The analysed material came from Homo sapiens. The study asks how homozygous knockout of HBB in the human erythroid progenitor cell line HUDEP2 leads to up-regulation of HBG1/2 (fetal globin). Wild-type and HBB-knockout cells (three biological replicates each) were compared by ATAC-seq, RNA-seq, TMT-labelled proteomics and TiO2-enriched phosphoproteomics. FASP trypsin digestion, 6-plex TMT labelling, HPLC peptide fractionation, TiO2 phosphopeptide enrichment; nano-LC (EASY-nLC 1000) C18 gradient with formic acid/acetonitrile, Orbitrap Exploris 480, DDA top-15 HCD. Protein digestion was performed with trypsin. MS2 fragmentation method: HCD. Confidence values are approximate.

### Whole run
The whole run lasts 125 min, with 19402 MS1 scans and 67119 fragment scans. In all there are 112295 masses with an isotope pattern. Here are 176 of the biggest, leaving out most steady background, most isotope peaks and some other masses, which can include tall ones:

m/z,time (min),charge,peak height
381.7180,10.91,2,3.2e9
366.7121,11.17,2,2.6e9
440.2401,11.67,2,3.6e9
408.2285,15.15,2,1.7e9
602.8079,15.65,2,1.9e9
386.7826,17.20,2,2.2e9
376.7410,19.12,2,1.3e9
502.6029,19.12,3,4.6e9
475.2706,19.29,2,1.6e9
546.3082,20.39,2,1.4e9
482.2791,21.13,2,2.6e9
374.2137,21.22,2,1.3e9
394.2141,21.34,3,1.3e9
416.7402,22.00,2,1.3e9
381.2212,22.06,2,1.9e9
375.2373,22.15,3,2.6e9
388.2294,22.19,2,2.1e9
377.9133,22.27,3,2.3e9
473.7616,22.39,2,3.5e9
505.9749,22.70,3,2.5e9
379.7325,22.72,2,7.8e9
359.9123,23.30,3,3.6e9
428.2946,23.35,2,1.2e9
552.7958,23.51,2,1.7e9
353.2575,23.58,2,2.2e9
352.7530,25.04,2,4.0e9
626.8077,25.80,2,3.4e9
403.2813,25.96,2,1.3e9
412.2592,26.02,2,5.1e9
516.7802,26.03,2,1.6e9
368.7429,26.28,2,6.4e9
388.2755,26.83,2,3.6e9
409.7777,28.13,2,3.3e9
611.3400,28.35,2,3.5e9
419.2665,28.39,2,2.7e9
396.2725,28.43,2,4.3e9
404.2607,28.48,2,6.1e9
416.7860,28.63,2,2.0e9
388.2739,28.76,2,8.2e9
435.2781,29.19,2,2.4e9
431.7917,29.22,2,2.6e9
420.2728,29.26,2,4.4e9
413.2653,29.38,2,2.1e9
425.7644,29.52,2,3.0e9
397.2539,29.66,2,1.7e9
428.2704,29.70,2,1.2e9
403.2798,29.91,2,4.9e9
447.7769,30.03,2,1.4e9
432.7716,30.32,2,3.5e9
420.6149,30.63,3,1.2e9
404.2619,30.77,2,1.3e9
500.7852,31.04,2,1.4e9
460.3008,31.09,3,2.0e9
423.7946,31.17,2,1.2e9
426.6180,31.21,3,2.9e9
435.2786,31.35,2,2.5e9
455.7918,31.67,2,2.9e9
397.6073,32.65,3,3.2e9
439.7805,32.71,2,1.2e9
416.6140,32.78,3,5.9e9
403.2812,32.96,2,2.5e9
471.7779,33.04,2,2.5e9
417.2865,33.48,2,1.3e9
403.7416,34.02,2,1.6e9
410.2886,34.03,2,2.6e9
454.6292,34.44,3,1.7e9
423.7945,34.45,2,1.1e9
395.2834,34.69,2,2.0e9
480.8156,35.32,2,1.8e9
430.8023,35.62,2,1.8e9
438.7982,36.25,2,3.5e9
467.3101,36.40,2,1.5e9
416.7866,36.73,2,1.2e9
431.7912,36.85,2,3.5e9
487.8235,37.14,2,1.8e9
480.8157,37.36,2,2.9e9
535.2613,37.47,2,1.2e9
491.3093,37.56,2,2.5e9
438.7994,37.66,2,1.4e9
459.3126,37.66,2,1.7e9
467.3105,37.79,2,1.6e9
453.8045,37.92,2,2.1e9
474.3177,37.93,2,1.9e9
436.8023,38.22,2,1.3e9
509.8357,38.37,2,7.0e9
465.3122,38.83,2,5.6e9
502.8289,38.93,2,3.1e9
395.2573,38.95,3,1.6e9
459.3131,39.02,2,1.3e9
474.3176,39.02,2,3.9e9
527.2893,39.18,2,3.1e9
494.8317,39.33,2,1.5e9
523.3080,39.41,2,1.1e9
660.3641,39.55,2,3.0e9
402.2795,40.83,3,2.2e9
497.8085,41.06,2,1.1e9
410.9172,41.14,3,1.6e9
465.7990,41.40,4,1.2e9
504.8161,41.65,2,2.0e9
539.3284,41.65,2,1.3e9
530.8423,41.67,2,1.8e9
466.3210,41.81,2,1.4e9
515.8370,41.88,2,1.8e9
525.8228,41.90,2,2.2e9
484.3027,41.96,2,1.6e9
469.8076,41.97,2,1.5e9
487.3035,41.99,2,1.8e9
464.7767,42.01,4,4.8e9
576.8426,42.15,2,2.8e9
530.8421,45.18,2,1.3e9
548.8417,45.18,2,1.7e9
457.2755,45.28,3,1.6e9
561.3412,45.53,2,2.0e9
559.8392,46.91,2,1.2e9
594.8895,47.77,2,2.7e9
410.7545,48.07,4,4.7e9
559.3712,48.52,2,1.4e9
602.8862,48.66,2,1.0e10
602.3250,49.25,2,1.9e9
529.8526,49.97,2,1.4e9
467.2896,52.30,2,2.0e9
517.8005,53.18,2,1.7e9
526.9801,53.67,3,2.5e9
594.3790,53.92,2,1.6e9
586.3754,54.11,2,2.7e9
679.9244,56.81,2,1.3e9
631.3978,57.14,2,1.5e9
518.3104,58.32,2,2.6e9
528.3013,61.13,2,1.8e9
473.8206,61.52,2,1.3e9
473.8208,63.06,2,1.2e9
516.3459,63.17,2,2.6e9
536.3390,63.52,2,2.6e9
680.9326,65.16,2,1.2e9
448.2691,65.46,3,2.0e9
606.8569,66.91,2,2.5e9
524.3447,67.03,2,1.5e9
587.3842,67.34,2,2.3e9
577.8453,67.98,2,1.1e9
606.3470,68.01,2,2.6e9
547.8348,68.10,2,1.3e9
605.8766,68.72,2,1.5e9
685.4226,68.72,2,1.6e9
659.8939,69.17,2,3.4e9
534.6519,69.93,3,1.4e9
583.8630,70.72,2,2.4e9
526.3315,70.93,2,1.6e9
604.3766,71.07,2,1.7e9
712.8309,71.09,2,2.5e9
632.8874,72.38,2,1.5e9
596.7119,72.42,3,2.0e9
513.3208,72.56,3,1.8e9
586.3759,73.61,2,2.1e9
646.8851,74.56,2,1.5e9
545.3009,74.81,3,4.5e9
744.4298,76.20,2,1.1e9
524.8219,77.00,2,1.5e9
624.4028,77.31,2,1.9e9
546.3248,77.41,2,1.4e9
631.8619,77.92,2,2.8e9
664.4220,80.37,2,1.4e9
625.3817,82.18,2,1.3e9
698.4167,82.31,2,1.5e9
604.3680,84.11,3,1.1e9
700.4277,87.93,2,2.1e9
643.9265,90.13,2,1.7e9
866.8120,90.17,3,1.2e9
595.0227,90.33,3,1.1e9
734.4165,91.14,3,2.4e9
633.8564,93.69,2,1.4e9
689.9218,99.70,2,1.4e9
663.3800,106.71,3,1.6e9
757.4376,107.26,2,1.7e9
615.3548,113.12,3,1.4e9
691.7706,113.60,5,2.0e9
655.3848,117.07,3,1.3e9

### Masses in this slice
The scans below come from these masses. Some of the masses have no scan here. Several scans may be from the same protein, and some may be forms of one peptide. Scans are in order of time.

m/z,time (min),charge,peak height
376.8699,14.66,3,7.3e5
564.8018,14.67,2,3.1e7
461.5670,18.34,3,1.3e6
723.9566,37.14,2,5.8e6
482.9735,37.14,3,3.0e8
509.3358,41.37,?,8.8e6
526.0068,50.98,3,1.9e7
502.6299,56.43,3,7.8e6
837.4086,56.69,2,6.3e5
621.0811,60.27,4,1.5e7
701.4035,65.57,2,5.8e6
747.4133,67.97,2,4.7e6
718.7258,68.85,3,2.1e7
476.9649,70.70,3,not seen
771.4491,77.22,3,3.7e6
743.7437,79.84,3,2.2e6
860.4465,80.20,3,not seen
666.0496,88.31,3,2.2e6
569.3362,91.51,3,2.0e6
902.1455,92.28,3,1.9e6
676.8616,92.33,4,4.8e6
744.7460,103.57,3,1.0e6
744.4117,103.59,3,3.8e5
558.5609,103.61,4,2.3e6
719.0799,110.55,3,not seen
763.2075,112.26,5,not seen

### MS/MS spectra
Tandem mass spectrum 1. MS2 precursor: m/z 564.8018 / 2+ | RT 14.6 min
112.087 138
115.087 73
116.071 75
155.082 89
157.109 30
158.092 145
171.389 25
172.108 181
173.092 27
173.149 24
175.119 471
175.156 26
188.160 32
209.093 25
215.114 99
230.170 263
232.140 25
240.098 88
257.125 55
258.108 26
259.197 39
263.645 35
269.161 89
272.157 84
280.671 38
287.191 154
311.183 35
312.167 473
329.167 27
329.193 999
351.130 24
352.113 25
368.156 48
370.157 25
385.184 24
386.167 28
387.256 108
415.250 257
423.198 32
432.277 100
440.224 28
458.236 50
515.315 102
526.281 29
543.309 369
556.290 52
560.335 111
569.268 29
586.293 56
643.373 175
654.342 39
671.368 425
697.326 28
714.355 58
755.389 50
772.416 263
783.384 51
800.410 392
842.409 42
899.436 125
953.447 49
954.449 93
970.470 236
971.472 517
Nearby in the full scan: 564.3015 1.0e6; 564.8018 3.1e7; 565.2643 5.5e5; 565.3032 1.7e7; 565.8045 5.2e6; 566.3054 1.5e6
Top candidate: (tmt)-GQQQEPGR
Reliability: very strong, 99%
Ion assignments:
ion	m/z
y1	175.119
y2	232.140
y3	329.193
y4	458.236
y5	586.293
y6	714.355
y7	842.409
b1	287.191
b2	415.250
b3	543.309
b4	671.368
b5	800.410
y1-H2O	157.109
y1-NH3	158.092
y2-NH3	215.114
y3-H2O	311.183
y3-NH3	312.167
y4-H2O	440.224
y5-NH3	569.268
y6-NH3	697.326
b3-NH3	526.281
b4-NH3	654.342
b5-NH3	783.384
a1	259.197
a2	387.256
a3	515.315
a4	643.373
a5	772.416
prec-NH3++	556.290
PG internal	155.082
QE-H2O internal	240.098
QQ internal	257.125
QE internal	258.108
QQE-H2O internal	368.156
QQQ internal	385.184
QQE internal	386.167
immonium R-NH3	112.087
intact tag	230.170

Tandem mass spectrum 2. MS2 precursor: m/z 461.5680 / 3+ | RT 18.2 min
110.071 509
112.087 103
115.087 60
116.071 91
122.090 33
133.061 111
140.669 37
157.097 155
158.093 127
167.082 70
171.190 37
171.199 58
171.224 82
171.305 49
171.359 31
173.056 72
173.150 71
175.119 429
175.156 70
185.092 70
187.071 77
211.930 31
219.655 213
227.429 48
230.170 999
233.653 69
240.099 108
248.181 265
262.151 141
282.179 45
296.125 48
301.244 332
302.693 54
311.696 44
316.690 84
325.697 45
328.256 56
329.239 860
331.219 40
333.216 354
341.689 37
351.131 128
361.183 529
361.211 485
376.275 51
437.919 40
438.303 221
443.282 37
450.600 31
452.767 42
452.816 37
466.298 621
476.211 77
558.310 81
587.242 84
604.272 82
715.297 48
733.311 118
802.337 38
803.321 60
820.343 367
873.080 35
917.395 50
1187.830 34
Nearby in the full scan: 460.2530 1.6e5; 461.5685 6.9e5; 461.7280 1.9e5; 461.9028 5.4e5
Top candidate: (tmt)-VHPSEQDGER
Reliability: very strong, 99%
Ion assignments:
ion	m/z
y1	175.119
y3	361.183
y4	476.211
y5	604.272
y6	733.311
y7	820.343
y8	917.395
b1	329.239
b2	466.298
b2++	233.653
b3++	282.179
b4++	325.697
y1-NH3	158.093
y5-NH3	587.242
y6-H2O	715.297
y7-H2O	802.337
y7-NH3	803.321
b4-H2O++	316.690
a1	301.244
a2	438.303
PS-CO internal	157.097
PS-H2O internal	167.082
DG internal	173.056
PS internal	185.092
GE internal	187.071
immonium H	110.071
immonium R-NH3	112.087
intact tag	230.170

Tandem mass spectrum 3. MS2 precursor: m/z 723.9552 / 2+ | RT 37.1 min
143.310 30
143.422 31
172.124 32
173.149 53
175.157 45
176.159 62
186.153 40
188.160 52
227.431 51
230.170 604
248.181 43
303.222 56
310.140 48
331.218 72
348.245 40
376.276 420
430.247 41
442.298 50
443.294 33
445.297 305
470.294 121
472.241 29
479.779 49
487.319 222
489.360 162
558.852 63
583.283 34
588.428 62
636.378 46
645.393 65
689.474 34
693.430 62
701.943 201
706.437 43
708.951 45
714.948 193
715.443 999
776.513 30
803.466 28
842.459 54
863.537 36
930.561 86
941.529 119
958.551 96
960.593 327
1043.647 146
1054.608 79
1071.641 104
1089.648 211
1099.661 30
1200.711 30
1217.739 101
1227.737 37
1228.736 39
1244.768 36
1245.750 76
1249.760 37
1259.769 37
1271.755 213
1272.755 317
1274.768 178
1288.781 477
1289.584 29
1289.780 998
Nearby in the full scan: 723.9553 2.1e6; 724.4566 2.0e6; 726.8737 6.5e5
Top candidate: (tmt)-TRPSSTVIK(tmt)
Reliability: very strong, 99%
Ion assignments:
ion	m/z
y1	376.276
y2	489.360
y3	588.428
y4	689.474
y5	776.513
y6	863.537
y7	960.593
y8++	558.852
b1	331.218
b2	487.319
b6++	430.247
b7	958.551
b7++	479.779
b8	1071.641
y8-NH3	1099.661
b2-NH3	470.294
b6-NH3	842.459
b7-NH3	941.529
b8-NH3	1054.608
a1	303.222
a7	930.561
a8	1043.647
prec-H2O++	714.948
prec-NH3++	715.443
PSSTV internal	472.241
intact tag	230.170

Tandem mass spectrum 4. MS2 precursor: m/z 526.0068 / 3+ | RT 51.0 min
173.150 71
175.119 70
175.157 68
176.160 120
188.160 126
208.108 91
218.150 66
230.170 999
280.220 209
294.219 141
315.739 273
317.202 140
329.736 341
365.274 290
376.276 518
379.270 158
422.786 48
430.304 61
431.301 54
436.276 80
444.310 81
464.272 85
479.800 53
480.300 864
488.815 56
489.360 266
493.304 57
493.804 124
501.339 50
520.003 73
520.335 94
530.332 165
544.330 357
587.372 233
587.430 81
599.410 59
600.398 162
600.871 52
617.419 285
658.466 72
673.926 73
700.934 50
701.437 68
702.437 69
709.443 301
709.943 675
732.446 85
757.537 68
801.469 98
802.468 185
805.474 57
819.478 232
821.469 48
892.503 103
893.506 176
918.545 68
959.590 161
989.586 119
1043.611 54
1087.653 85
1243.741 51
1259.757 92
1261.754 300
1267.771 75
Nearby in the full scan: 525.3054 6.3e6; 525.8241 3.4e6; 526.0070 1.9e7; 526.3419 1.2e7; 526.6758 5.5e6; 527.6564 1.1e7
Top candidate: (tmt)-K(tmt)AVSDQLK(tmt)
Reliability: very strong, 99%
Ion assignments:
ion	m/z
y1	376.276
y2	489.360
y3	617.419
y4	732.446
y5	819.478
y6	918.545
y7	989.586
b1	587.430
b1++	294.219
b2	658.466
b2++	329.736
b3	757.537
b3++	379.270
b4++	422.786
b5	959.590
b5++	480.300
b6	1087.653
b6++	544.330
b7++	600.871
y3-H2O	599.410
y3-NH3	600.398
y5-H2O	801.469
prec-H2O+++	520.003
prec-NH3+++	520.335
intact tag	230.170

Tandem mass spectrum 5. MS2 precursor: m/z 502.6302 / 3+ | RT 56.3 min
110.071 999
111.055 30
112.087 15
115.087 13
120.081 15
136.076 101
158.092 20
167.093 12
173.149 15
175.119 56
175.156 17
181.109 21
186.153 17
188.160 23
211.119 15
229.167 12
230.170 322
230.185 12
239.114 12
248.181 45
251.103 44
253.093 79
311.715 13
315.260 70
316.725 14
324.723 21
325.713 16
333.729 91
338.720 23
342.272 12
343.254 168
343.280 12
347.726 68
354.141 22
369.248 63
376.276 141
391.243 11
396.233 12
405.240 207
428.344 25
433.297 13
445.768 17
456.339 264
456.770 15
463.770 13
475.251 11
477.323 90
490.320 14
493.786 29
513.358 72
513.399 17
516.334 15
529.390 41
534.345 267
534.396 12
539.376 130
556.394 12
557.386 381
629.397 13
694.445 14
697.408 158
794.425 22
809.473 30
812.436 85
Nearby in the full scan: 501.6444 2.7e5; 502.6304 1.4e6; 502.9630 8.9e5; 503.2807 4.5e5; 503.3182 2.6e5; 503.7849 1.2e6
Top candidate: (tmt)-ILTHDYGTK(tmt)
Reliability: very strong, 99%
Ion assignments:
ion	m/z
y1	376.276
y2	477.323
y3	534.345
y4	697.408
y5	812.436
y6++	475.251
b1	343.254
b2	456.339
b3	557.386
b4	694.445
b4++	347.726
b5	809.473
b5++	405.240
y3-H2O	516.334
y5-H2O	794.425
b3-H2O	539.376
b4-H2O++	338.720
b5-H2O++	396.233
a1	315.260
a2	428.344
a3	529.390
TH-CO internal	211.119
TH internal	239.114
HD internal	253.093
THD internal	354.141
immonium H	110.071
immonium Y	136.076
intact tag	230.170

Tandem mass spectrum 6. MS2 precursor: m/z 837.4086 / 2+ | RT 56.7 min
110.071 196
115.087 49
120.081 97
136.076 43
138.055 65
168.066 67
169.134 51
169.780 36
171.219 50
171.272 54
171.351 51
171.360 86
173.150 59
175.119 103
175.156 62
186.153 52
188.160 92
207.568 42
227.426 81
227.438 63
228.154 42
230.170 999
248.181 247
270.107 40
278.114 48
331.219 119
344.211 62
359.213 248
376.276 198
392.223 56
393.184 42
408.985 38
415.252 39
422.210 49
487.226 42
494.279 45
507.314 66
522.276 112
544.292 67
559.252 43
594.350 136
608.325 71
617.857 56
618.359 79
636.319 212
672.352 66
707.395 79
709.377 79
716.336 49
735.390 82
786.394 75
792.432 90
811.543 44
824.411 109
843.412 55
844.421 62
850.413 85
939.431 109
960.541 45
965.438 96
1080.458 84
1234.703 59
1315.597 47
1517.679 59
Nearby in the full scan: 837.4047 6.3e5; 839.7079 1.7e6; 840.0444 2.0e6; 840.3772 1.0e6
Top candidate: (tmt)-EYNVN(deam)DDSMK(tmt)
Reliability: very strong, 99%
Ion assignments:
ion	m/z
y1	376.276
y2	507.314
y3	594.350
y4	709.377
y5	824.411
y6	939.431
y9	1315.597
b1	359.213
b2	522.276
b3	636.319
b4	735.390
b5	850.413
b6	965.438
b7	1080.458
a1	331.219
a2	494.279
a3	608.325
a4	707.395
immonium Y	136.076
intact tag	230.170

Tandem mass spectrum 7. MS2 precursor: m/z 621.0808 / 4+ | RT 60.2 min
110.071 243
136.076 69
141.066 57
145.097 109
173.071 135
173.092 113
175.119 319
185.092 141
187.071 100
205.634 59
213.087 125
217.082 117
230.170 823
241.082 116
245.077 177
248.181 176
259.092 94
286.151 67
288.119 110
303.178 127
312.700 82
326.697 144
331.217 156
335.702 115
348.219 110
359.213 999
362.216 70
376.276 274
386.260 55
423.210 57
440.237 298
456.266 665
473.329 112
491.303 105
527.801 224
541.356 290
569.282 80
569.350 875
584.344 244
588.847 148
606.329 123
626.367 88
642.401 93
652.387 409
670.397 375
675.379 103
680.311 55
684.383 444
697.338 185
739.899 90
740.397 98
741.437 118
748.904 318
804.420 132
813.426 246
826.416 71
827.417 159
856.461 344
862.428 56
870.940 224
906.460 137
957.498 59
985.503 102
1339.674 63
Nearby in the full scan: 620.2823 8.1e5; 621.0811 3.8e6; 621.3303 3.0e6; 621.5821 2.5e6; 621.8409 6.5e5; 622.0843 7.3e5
Top candidate: (tmt)-EPLTADEEEALK(tmt)QEHQR
Reliability: very strong, 99%
Ion assignments:
ion	m/z
y1	175.119
y2	303.178
y3	440.237
y4	569.282
y5	697.338
y6++	527.801
y7++	584.344
y9++	684.383
y10++	748.904
y11++	813.426
y12++	870.940
y13++	906.460
b1	359.213
b2	456.266
b3	569.350
b4	670.397
b5	741.437
b6	856.461
b7	985.503
y2-NH3	286.151
y3-NH3	423.210
y5-NH3	680.311
y9-H2O++	675.379
y10-H2O++	739.899
y10-NH3++	740.397
y11-H2O++	804.420
y12-NH3++	862.428
b4-H2O	652.387
a1	331.217
a3	541.356
a4	642.401
TA-CO internal	145.097
TA internal	173.092
AD internal	187.071
DE-CO internal	217.082
EE-H2O internal	241.082
DE internal	245.077
EE internal	259.092
TAD internal	288.119
immonium H	110.071
intact tag	230.170

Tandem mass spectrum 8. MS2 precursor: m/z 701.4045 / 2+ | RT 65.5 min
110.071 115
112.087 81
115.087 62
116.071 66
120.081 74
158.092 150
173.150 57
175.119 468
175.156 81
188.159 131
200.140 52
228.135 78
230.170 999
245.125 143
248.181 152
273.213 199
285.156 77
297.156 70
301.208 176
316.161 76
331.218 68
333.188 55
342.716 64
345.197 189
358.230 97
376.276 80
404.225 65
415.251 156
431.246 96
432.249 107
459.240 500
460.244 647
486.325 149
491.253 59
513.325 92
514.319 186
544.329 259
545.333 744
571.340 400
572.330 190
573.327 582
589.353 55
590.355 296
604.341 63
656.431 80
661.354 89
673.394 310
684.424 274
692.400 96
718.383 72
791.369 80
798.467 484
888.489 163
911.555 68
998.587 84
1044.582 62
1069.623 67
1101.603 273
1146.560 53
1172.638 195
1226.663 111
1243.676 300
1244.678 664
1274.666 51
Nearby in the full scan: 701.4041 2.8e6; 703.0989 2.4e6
Top candidate: (tmt)-AGGVGLNLSAASR
Reliability: very strong, 99%
Ion assignments:
ion	m/z
y1	175.119
y3	333.188
y4	404.225
y5	491.253
y6	604.341
y7	718.383
y9	888.489
y11	1044.582
y12	1101.603
b1	301.208
b2	358.230
b3	415.251
b4	514.319
b5	571.340
b6	684.424
b7	798.467
b8	911.555
b9	998.587
b10	1069.623
y1-NH3	158.092
y2-NH3	245.125
y3-NH3	316.161
a1	273.213
a4	486.325
a6	656.431
prec-H2O++	692.400
GLN internal	285.156
immonium R-NH3	112.087
intact tag	230.170

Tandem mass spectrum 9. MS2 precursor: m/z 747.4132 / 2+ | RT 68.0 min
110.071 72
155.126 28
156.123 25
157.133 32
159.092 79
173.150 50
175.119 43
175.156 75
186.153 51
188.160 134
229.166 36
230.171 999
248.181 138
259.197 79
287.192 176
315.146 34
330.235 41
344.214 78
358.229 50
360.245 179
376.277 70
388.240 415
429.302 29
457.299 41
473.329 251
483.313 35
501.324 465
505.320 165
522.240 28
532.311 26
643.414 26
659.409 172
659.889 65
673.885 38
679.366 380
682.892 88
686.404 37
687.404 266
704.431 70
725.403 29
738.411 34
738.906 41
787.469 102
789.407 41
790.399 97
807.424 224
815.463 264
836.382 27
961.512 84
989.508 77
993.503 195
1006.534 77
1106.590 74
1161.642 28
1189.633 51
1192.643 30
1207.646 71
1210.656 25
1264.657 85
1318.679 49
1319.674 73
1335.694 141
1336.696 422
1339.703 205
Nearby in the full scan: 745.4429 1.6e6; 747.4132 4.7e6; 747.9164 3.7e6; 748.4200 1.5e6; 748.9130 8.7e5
Top candidate: [+229.1629]-GTLWQC[+71.0371]K[+229.1629]E
Reliability: strong, 90%
Ion assignments:
ion	m/z
y2	505.320
y3	679.366
y4	807.424
y5	993.503
y6	1106.590
y7	1207.646
b1	287.192
b2	388.240
b3	501.324
b4	687.404
b5	815.463
b6	989.508
b7++	673.885
y4-H2O	789.407
y4-NH3	790.399
y7-H2O	1189.633
b3-H2O	483.313
a1	259.197
a2	360.245
a3	473.329
a4	659.409
a5	787.469
a6	961.512
prec-H2O++	738.411
prec-NH3++	738.906
WQ internal	315.146
C[+71.0371]K[+229.1629] internal	532.311
immonium W	159.092
intact tag	230.171

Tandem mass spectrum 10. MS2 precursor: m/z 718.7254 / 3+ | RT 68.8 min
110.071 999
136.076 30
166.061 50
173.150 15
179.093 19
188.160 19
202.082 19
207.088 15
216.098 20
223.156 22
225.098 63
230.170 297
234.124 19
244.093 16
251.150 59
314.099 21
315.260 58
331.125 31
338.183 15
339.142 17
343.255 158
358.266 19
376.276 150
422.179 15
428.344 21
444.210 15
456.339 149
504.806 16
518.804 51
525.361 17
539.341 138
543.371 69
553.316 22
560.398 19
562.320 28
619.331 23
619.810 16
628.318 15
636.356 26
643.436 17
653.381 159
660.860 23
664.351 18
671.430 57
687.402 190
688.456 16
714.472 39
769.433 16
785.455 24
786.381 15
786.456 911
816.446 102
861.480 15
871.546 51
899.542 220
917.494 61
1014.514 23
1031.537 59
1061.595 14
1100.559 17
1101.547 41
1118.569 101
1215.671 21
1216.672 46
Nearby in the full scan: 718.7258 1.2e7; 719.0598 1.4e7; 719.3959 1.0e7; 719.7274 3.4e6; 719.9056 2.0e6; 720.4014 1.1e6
Top candidate: (tmt)-LISQDIHSNTYNYK(tmt)
Reliability: very strong, 99%
Ion assignments:
ion	m/z
y1	376.276
y2	539.341
y3	653.381
y4	816.446
y5	917.494
y6	1031.537
y7	1118.569
y8++	628.318
b1	343.255
b2	456.339
b3	543.371
b4	671.430
b5	786.456
b6	899.542
b7++	518.804
b8++	562.320
y1-H2O	358.266
y3-NH3	636.356
y6-NH3	1014.514
y7-H2O	1100.559
y7-NH3	1101.547
y8-NH3++	619.810
b3-H2O	525.361
b5-NH3	769.433
b8-H2O++	553.316
b10-H2O++	660.860
a1	315.260
a2	428.344
a4	643.436
a6	871.546
SN internal	202.082
HS-H2O internal	207.088
SQ internal	216.098
IH-CO internal	223.156
HS internal	225.098
QD internal	244.093
IH internal	251.150
SQD internal	331.125
IHS internal	338.183
HSN internal	339.142
ISQD internal	444.210
immonium H	110.071
immonium Y	136.076
intact tag	230.170

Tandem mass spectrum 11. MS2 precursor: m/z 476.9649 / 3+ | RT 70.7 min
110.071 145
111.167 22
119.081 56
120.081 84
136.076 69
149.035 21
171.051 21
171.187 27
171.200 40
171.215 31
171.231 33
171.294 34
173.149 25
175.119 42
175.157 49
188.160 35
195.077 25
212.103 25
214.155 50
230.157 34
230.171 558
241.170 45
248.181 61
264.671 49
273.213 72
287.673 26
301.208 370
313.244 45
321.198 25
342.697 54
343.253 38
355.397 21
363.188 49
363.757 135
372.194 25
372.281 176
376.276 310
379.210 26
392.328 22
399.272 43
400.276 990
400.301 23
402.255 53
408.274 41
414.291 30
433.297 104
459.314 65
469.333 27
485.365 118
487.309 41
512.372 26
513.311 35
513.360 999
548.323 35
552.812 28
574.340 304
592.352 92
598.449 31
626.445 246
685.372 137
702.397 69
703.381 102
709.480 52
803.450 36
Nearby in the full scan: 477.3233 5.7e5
Top candidate: (tmt)-AVLLTQDT(-h2o)K(tmt)
Reliability: moderate, 75%
Could also be: (tmt)-AVLLT(-h2o)QDTK(tmt) (very weak, 5%); (tmt)-AVLLTQD(-h2o)TK(tmt) (very weak, 5%)
These differ only in where the modification sits.
Ion assignments under the best match:
ion	m/z
y1	376.276
y2	459.314
y2++	230.157
y3	574.340
y3++	287.673
y4	702.397
y5	803.450
b1	301.208
b2	400.276
b3	513.360
b4	626.445
y4-NH3	685.372
y4-H2O++	342.697
b5-H2O	709.480
a1	273.213
a2	372.281
a3	485.365
a4	598.449
intact tag	230.171

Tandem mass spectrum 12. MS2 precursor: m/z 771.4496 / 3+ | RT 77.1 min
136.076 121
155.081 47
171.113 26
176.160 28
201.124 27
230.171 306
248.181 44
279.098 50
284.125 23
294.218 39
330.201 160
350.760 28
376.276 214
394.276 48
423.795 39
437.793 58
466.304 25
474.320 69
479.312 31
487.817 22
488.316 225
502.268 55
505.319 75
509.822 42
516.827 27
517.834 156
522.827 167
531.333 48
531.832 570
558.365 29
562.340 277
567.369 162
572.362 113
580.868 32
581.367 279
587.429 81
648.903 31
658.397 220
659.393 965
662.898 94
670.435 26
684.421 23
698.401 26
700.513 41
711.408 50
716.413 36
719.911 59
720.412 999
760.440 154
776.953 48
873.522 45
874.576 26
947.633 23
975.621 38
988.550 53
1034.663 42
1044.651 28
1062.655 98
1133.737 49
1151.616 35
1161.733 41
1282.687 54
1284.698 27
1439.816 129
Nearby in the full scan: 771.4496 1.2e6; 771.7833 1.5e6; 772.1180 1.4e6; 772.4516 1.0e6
Top candidate: (tmt)-K(tmt)LSSTSVYDLTPGEK(tmt)
Reliability: very strong, 99%
Ion assignments:
ion	m/z
y1	376.276
y2	505.319
y3	562.340
y4	659.393
y4++	330.201
y5	760.440
y6	873.522
y7	988.550
y8	1151.616
b1	587.429
b1++	294.218
b2	700.513
b2++	350.760
b3++	394.276
b4	874.576
b4++	437.793
b5	975.621
b5++	488.316
b6	1062.655
b6++	531.832
b7	1161.733
b7++	581.367
b8++	662.898
b9	1439.816
b9++	720.412
b10++	776.953
b5-H2O++	479.312
b6-H2O	1044.651
b6-H2O++	522.827
b7-H2O++	572.362
b9-H2O++	711.408
a5	947.633
a6	1034.663
a7	1133.737
PG internal	155.081
LS internal	201.124
YD internal	279.098
PGE internal	284.125
immonium Y	136.076
intact tag	230.171

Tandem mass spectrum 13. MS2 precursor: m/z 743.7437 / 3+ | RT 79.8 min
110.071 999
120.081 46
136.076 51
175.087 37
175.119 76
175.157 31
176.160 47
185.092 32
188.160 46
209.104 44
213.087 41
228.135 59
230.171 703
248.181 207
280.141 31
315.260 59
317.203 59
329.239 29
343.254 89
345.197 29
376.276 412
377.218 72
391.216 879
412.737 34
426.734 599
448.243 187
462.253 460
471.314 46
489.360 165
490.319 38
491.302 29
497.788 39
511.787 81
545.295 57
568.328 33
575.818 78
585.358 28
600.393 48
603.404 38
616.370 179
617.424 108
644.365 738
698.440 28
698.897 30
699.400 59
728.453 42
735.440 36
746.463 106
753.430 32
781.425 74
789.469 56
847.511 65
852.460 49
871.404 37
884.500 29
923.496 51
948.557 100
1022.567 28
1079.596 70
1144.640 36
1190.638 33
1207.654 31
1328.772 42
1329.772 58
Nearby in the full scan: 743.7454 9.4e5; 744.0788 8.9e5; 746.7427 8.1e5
Top candidate: (tmt)-SMPVHAAVQMTTEQLK(tmt)
Reliability: very strong, 99%
Ion assignments:
ion	m/z
y1	376.276
y2	489.360
y3	617.424
y4	746.463
y5	847.511
y6	948.557
y7	1079.596
y8	1207.654
b1	317.203
b2	448.243
b3	545.295
b4	644.365
b5	781.425
b5++	391.216
b6	852.460
b6++	426.734
b7	923.496
b7++	462.253
b8	1022.567
b8++	511.787
b9++	575.818
y3-NH3	600.393
y4-H2O	728.453
y8-NH3	1190.638
a4	616.370
a5	753.430
HA internal	209.104
VQ internal	228.135
HAA internal	280.141
immonium H	110.071
intact tag	230.171

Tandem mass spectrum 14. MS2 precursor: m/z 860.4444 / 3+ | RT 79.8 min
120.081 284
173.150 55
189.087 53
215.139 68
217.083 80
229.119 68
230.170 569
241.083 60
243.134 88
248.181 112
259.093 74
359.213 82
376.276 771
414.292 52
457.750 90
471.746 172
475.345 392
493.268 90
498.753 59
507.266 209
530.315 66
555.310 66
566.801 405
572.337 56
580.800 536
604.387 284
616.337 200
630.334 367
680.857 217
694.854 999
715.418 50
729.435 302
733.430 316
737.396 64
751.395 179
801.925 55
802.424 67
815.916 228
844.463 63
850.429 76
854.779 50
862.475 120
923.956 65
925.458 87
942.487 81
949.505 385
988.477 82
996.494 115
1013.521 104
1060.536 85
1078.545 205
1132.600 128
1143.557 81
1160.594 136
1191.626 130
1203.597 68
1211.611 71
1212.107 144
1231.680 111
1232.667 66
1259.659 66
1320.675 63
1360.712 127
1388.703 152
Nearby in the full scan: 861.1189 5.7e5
Top candidate: (tmt)-EGRPSGEAFVELESEEEVK(tmt)
Reliability: very strong, 99%
Ion assignments:
ion	m/z
y1	376.276
y2	475.345
y3	604.387
y4	733.430
y5	862.475
y6	949.505
y7	1078.545
y8	1191.626
y9	1320.675
b1	359.213
b3	572.337
b7	942.487
b7++	471.746
b8	1013.521
b8++	507.266
b9	1160.594
b9++	580.800
b10	1259.659
b10++	630.334
b11	1388.703
b11++	694.854
b12++	751.395
b13++	815.916
b15++	923.956
b16++	988.477
y4-H2O	715.418
y5-H2O	844.463
y7-H2O	1060.536
b3-NH3	555.310
b7-NH3	925.458
b8-NH3	996.494
b8-NH3++	498.753
b9-NH3	1143.557
b14-H2O++	850.429
a9	1132.600
a11	1360.712
prec-NH3+++	854.779
ES-CO internal	189.087
EL-CO internal	215.139
ES internal	217.083
VE internal	229.119
EE-H2O internal	241.083
EL internal	243.134
EE internal	259.093
immonium F	120.081
intact tag	230.170

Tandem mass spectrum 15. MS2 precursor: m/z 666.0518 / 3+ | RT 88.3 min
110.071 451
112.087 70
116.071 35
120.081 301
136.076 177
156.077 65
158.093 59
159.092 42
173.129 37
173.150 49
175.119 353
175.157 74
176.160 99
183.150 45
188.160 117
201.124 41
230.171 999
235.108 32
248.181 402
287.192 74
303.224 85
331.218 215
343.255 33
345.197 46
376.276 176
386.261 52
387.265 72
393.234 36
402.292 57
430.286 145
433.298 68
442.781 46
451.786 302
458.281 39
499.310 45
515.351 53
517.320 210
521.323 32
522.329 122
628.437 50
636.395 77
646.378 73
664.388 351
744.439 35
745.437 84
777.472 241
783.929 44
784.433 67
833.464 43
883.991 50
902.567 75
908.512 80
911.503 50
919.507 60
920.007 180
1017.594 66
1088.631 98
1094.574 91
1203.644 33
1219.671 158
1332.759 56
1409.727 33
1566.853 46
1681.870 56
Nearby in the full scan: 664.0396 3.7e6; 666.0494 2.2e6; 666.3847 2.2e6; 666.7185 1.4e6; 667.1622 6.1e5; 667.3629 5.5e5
Top candidate: (tmt)-TVSFIMADEQLK(tmt)R
Reliability: very strong, 99%
Ion assignments:
ion	m/z
y1	175.119
y4++	387.265
y5	902.567
y5++	451.786
y6	1017.594
y7	1088.631
y8	1219.671
y9	1332.759
y11	1566.853
y11++	783.929
y12++	833.464
b1	331.218
b2	430.286
b3	517.320
b4	664.388
b5	777.472
b6	908.512
b8	1094.574
y1-NH3	158.093
y2-NH3	515.351
y3-NH3	628.437
y5-H2O++	442.781
b3-H2O	499.310
b4-H2O	646.378
a1	303.224
a2	402.292
a4	636.395
SF internal	235.108
immonium R-NH3	112.087
immonium F	120.081
intact tag	230.171
y11++ isotope	784.433

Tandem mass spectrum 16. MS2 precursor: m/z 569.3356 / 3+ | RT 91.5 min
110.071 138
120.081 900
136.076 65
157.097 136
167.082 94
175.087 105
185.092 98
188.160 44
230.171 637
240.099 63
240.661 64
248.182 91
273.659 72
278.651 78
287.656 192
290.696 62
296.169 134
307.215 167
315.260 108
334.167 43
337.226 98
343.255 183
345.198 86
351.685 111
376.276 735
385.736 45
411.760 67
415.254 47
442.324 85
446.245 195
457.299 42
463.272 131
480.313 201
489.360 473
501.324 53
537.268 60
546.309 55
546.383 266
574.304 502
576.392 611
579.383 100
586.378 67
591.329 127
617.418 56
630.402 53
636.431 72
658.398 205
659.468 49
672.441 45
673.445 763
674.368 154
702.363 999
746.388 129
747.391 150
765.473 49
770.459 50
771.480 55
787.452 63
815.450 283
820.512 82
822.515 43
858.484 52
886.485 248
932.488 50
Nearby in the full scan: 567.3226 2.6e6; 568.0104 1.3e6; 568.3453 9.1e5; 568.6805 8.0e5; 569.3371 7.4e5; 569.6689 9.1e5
Top candidate: (tmt)-DTQQLAFPSLK(tmt)
Reliability: very strong, 99%
Ion assignments:
ion	m/z
y1	376.276
y2	489.360
y3	576.392
y4	673.445
y4++	337.226
y5	820.512
b1	345.198
b2	446.245
b3	574.304
b4	702.363
b5	815.450
b6	886.485
a3	546.309
a4	674.368
a5	787.452
a6	858.484
PS-CO internal	157.097
PS-H2O internal	167.082
PS internal	185.092
immonium F	120.081
intact tag	230.171

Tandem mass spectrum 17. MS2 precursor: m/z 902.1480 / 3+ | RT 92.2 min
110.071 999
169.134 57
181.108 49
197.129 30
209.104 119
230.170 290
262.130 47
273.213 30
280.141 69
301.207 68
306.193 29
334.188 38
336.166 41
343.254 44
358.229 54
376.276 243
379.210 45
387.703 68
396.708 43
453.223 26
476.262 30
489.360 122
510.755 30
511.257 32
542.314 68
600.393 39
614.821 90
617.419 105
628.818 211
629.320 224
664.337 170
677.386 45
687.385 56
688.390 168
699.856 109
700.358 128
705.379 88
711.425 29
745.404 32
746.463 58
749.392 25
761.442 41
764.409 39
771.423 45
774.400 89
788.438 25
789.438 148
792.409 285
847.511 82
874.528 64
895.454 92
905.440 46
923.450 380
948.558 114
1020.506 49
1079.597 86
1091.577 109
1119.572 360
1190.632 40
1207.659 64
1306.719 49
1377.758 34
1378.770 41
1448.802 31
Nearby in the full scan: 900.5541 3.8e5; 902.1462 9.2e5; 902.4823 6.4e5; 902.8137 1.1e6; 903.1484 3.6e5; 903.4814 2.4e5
Relative to scan 13, this peptide measures about 475.21 Da heavier. The peaks in common include that scan's y1, y2, y3, y4, y5, y6, y7 and y8. Shifted by that mass, divided by the ion's charge: scan 13's b1 to 792.409 (b6 here), b2 to 923.450 (b7 here), b3 to 1020.506 (b8 here), b4 to 1119.572 (b9 here), b5++ to 628.818 (b10++ here).
Top candidate: (tmt)-AGPSYSMPVHAAVQMTTEQLK(tmt)
Reliability: very strong, 99%
Ion assignments:
ion	m/z
y1	376.276
y2	489.360
y3	617.419
y4	746.463
y5	847.511
y6	948.558
y7	1079.597
y8	1207.659
y9	1306.719
y10	1377.758
y11	1448.802
b1	301.207
b2	358.229
b4	542.314
b5	705.379
b6	792.409
b7	923.450
b8	1020.506
b9	1119.572
b10++	628.818
b11++	664.337
b12++	699.856
b13++	749.392
y3-NH3	600.393
y8-NH3	1190.632
b6-H2O	774.400
b7-H2O	905.440
a1	273.213
a5	677.386
a6	764.409
a7	895.454
a9	1091.577
PV-CO internal	169.134
HA-CO internal	181.108
PV internal	197.129
HA internal	209.104
HAA internal	280.141
PVH internal	334.188
VHAA internal	379.210
PVHAA internal	476.262
immonium H	110.071
intact tag	230.170
b10++ isotope	629.320
b12++ isotope	700.358
y10 isotope	1378.770

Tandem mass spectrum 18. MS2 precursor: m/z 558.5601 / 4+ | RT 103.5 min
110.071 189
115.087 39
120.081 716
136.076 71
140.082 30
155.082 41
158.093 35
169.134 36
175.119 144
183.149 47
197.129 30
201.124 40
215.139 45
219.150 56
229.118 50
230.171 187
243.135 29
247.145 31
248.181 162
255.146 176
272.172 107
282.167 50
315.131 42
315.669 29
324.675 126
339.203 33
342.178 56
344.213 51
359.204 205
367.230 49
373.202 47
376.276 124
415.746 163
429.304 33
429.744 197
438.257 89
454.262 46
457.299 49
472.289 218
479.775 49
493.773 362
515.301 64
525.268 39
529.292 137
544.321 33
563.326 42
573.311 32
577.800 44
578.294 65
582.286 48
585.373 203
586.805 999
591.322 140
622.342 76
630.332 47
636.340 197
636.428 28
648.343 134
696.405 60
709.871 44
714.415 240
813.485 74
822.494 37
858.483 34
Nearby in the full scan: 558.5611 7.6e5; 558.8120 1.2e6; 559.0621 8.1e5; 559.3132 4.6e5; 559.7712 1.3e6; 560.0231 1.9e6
Top candidate: (tmt)-HSHGPLQADVFVELLSPR
Reliability: very strong, 99%
Ion assignments:
ion	m/z
y1	175.119
y2	272.172
y3	359.204
y4	472.289
y5	585.373
y6	714.415
y7	813.485
y17+++	622.342
b1	367.230
b2	454.262
b3	591.322
b4	648.343
b4++	324.675
b5++	373.202
b6	858.483
b6++	429.744
b7++	493.773
b8++	529.292
b9++	586.805
b10++	636.340
b11++	709.871
y1-NH3	158.093
y2-NH3	255.146
y3-NH3	342.178
y6-H2O	696.405
b3-H2O	573.311
b4-H2O	630.332
b4-H2O++	315.669
b9-H2O++	577.800
b9-NH3++	578.294
a3	563.326
GP internal	155.082
LS internal	201.124
EL-CO internal	215.139
VF-CO internal	219.150
VE internal	229.118
EL internal	243.135
VF internal	247.145
QAD internal	315.131
PLQ internal	339.203
PLQAD internal	525.268
immonium H	110.071
immonium F	120.081
intact tag	230.171

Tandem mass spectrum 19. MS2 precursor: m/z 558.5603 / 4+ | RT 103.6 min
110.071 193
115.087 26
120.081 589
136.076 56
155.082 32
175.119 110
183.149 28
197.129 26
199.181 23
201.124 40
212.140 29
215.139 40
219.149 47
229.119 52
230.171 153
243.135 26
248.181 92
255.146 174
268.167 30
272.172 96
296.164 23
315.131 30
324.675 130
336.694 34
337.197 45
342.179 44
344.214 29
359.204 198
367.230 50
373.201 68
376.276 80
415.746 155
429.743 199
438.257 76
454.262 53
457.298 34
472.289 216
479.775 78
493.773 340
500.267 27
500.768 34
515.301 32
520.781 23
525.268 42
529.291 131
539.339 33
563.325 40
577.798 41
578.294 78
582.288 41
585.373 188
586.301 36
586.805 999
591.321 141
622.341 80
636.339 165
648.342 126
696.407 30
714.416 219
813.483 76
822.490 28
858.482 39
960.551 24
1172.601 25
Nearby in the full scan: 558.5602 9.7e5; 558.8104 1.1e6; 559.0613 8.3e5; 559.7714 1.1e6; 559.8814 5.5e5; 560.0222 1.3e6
Same precursor as scan 18 and at about the same time. The peaks in common include scan 18's y1, y2, y3, y4, y5, y6, y7 and y17+++.
Top candidate: (tmt)-HSHGPLQADVFVELLSPR
Reliability: very strong, 99%
Ion assignments:
ion	m/z
y1	175.119
y2	272.172
y3	359.204
y4	472.289
y5	585.373
y6	714.416
y7	813.483
y8	960.551
y17+++	622.341
b1	367.230
b2	454.262
b3	591.321
b3++	296.164
b4	648.342
b4++	324.675
b5++	373.201
b6	858.482
b6++	429.743
b7++	493.773
b8++	529.291
b9	1172.601
b9++	586.805
b10++	636.339
y2-NH3	255.146
y3-NH3	342.179
y6-H2O	696.407
b8-NH3++	520.781
b9-H2O++	577.798
b9-NH3++	578.294
a3	563.325
GP internal	155.082
LS internal	201.124
EL-CO internal	215.139
VE internal	229.119
EL internal	243.135
GPL internal	268.167
QAD internal	315.131
PLQAD internal	525.268
immonium H	110.071
immonium F	120.081
intact tag	230.171

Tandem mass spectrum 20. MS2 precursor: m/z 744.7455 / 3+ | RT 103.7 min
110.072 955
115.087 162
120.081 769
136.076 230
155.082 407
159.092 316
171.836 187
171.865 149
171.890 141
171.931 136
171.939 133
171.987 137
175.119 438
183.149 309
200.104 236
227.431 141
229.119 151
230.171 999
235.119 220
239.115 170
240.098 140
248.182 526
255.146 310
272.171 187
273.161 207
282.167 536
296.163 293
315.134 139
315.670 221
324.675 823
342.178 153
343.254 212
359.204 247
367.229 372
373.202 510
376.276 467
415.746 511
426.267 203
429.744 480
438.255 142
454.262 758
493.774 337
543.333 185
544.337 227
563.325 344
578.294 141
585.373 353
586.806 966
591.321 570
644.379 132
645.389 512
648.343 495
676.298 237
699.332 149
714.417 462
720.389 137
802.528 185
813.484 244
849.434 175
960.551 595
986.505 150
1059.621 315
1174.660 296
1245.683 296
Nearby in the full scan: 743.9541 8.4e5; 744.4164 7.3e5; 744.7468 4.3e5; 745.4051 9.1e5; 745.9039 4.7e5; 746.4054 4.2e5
Top candidate: (tmt)-HSHGPLQADVFVELLSPR with an M+1 precursor
Reliability: very strong, 99%
Ion assignments:
ion	m/z
y1	175.119
y2	272.171
y3	359.204
y5	585.373
y6	714.417
y7	813.484
y8	960.551
y9	1059.621
y11	1245.683
b1	367.229
b2	454.262
b3	591.321
b3++	296.163
b4	648.343
b4++	324.675
b5++	373.202
b6++	429.744
b7++	493.774
b9++	586.806
y2-NH3	255.146
y3-NH3	342.178
b4-H2O++	315.670
b9-NH3++	578.294
a2	426.267
a3	563.325
GP internal	155.082
QA internal	200.104
VE internal	229.119
immonium H	110.072
immonium F	120.081
intact tag	230.171

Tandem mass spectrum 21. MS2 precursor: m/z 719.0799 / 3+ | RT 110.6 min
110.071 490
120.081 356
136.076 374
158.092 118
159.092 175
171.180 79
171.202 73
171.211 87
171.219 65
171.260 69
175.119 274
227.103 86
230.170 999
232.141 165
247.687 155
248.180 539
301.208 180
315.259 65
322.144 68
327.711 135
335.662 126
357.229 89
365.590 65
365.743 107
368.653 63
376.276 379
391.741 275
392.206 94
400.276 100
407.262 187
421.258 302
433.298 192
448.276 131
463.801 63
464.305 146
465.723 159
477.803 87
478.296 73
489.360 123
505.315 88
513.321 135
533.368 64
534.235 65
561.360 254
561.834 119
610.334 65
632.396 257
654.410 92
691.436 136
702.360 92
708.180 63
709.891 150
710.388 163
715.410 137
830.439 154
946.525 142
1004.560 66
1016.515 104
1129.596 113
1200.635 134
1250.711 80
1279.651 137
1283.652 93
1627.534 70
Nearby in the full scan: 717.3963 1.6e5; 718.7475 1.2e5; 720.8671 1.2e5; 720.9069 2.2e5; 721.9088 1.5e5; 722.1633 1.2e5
Top candidate: no peptide assigned

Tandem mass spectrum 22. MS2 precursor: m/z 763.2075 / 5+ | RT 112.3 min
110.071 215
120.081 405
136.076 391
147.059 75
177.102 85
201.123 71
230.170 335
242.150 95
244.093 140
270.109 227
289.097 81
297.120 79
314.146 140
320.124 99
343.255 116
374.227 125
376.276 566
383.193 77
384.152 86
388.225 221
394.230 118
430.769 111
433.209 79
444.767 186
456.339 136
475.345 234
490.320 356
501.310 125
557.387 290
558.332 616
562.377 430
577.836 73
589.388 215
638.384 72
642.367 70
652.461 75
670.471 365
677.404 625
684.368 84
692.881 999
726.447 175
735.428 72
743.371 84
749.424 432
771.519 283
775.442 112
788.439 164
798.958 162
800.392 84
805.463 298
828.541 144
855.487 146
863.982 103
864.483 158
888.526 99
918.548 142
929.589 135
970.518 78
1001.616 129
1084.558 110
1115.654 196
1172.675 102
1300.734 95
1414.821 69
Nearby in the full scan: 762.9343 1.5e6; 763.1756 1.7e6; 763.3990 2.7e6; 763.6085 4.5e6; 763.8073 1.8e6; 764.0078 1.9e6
Top candidate: [+229.1629]-THLGHLLNPGDLVLGFDLANC[+71.0371]NLNDEHVNK[+229.1629]
Reliability: strong, 90%
Ion assignments:
ion	m/z
y1	376.276
y2	490.320
y3	589.388
y4	726.447
y5	855.487
y6	970.518
y7	1084.558
y10++	743.371
y11++	800.392
b4	638.384
b5	775.442
b5++	388.225
b6	888.526
b6++	444.767
b7	1001.616
b7++	501.310
b8	1115.654
b8++	558.332
b11++	692.881
b12++	749.424
b13++	798.958
b11-NH3++	684.368
PGD internal	270.109
NC[+71.0371] internal	289.097
GFD internal	320.124
PGDL internal	383.193
NPGD internal	384.152
LGFD internal	433.209
immonium H	110.071
immonium F	120.081
intact tag	230.170

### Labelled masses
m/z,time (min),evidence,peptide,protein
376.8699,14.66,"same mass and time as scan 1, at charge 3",(tmt)-GQQQEPGR,BAZ1A
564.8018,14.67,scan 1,(tmt)-GQQQEPGR,BAZ1A
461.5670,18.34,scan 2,(tmt)-VHPSEQDGER,THUMPD3
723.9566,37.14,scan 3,(tmt)-TRPSSTVIK(tmt),HP1BP3
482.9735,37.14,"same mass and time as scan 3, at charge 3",(tmt)-TRPSSTVIK(tmt),HP1BP3
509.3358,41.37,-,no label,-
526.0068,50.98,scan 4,(tmt)-K(tmt)AVSDQLK(tmt),HLTF
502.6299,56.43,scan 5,(tmt)-ILTHDYGTK(tmt),HLTF
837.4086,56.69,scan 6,(tmt)-EYNVN(deam)DDSMK(tmt),HLTF
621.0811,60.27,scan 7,(tmt)-EPLTADEEEALK(tmt)QEHQR,BAZ1A
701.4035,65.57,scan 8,(tmt)-AGGVGLNLSAASR,HLTF
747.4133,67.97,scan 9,[+229.1629]-GTLWQC[+71.0371]K[+229.1629]E,THUMPD3
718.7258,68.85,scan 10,(tmt)-LISQDIHSNTYNYK(tmt),NMD3
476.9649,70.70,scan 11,(tmt)-AVLLTQDT(-h2o)K(tmt) (site uncertain),THUMPD3
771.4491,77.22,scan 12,(tmt)-K(tmt)LSSTSVYDLTPGEK(tmt),BAZ1A
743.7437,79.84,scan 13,(tmt)-SMPVHAAVQMTTEQLK(tmt),HLTF
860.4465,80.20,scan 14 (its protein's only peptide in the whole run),(tmt)-EGRPSGEAFVELESEEEVK(tmt),HNRNPH2 (rests on one peptide)
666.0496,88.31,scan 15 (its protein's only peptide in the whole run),(tmt)-TVSFIMADEQLK(tmt)R,TTI1 (rests on one peptide)
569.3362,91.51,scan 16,(tmt)-DTQQLAFPSLK(tmt),HIVEP1
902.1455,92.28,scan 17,(tmt)-AGPSYSMPVHAAVQMTTEQLK(tmt),HLTF
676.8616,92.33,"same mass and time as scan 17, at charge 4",(tmt)-AGPSYSMPVHAAVQMTTEQLK(tmt),HLTF
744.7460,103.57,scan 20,(tmt)-HSHGPLQADVFVELLSPR with an M+1 precursor,BAZ1A
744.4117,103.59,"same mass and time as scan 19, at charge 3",(tmt)-HSHGPLQADVFVELLSPR,BAZ1A
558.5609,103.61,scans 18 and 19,(tmt)-HSHGPLQADVFVELLSPR,BAZ1A
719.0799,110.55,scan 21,no label,-
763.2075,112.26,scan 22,[+229.1629]-THLGHLLNPGDLVLGFDLANC[+71.0371]NLNDEHVNK[+229.1629],NMD3

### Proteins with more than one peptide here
- Scans 1, 7, 12, 18, 19 and 20: 4 peptides of Bromodomain adjacent to zinc finger domain protein 1A (BAZ1A, Q9NRL2). These scans cover residues 599-613, 768-784, 1286-1293 and 1338-1355 of its 1556 residues.
- Scans 2, 9 and 11: 3 peptides of tRNA (guanine(6)-N(2))-methyltransferase THUMP3 (THUMPD3, Q9BV44). These scans cover residues 441-449 and 490-507 of its 507 residues.
- Scans 4, 5, 6, 8, 13 and 17: 6 peptides of Helicase-like transcription factor (HLTF, Q14527). These scans cover residues 158-165, 191-211, 331-340, 533-541 and 914-926 of its 1009 residues.
- Scans 10 and 22: 2 peptides of 60S ribosomal export protein NMD3 (NMD3, Q96D46). These scans cover residues 226-239 and 363-392 of its 503 residues.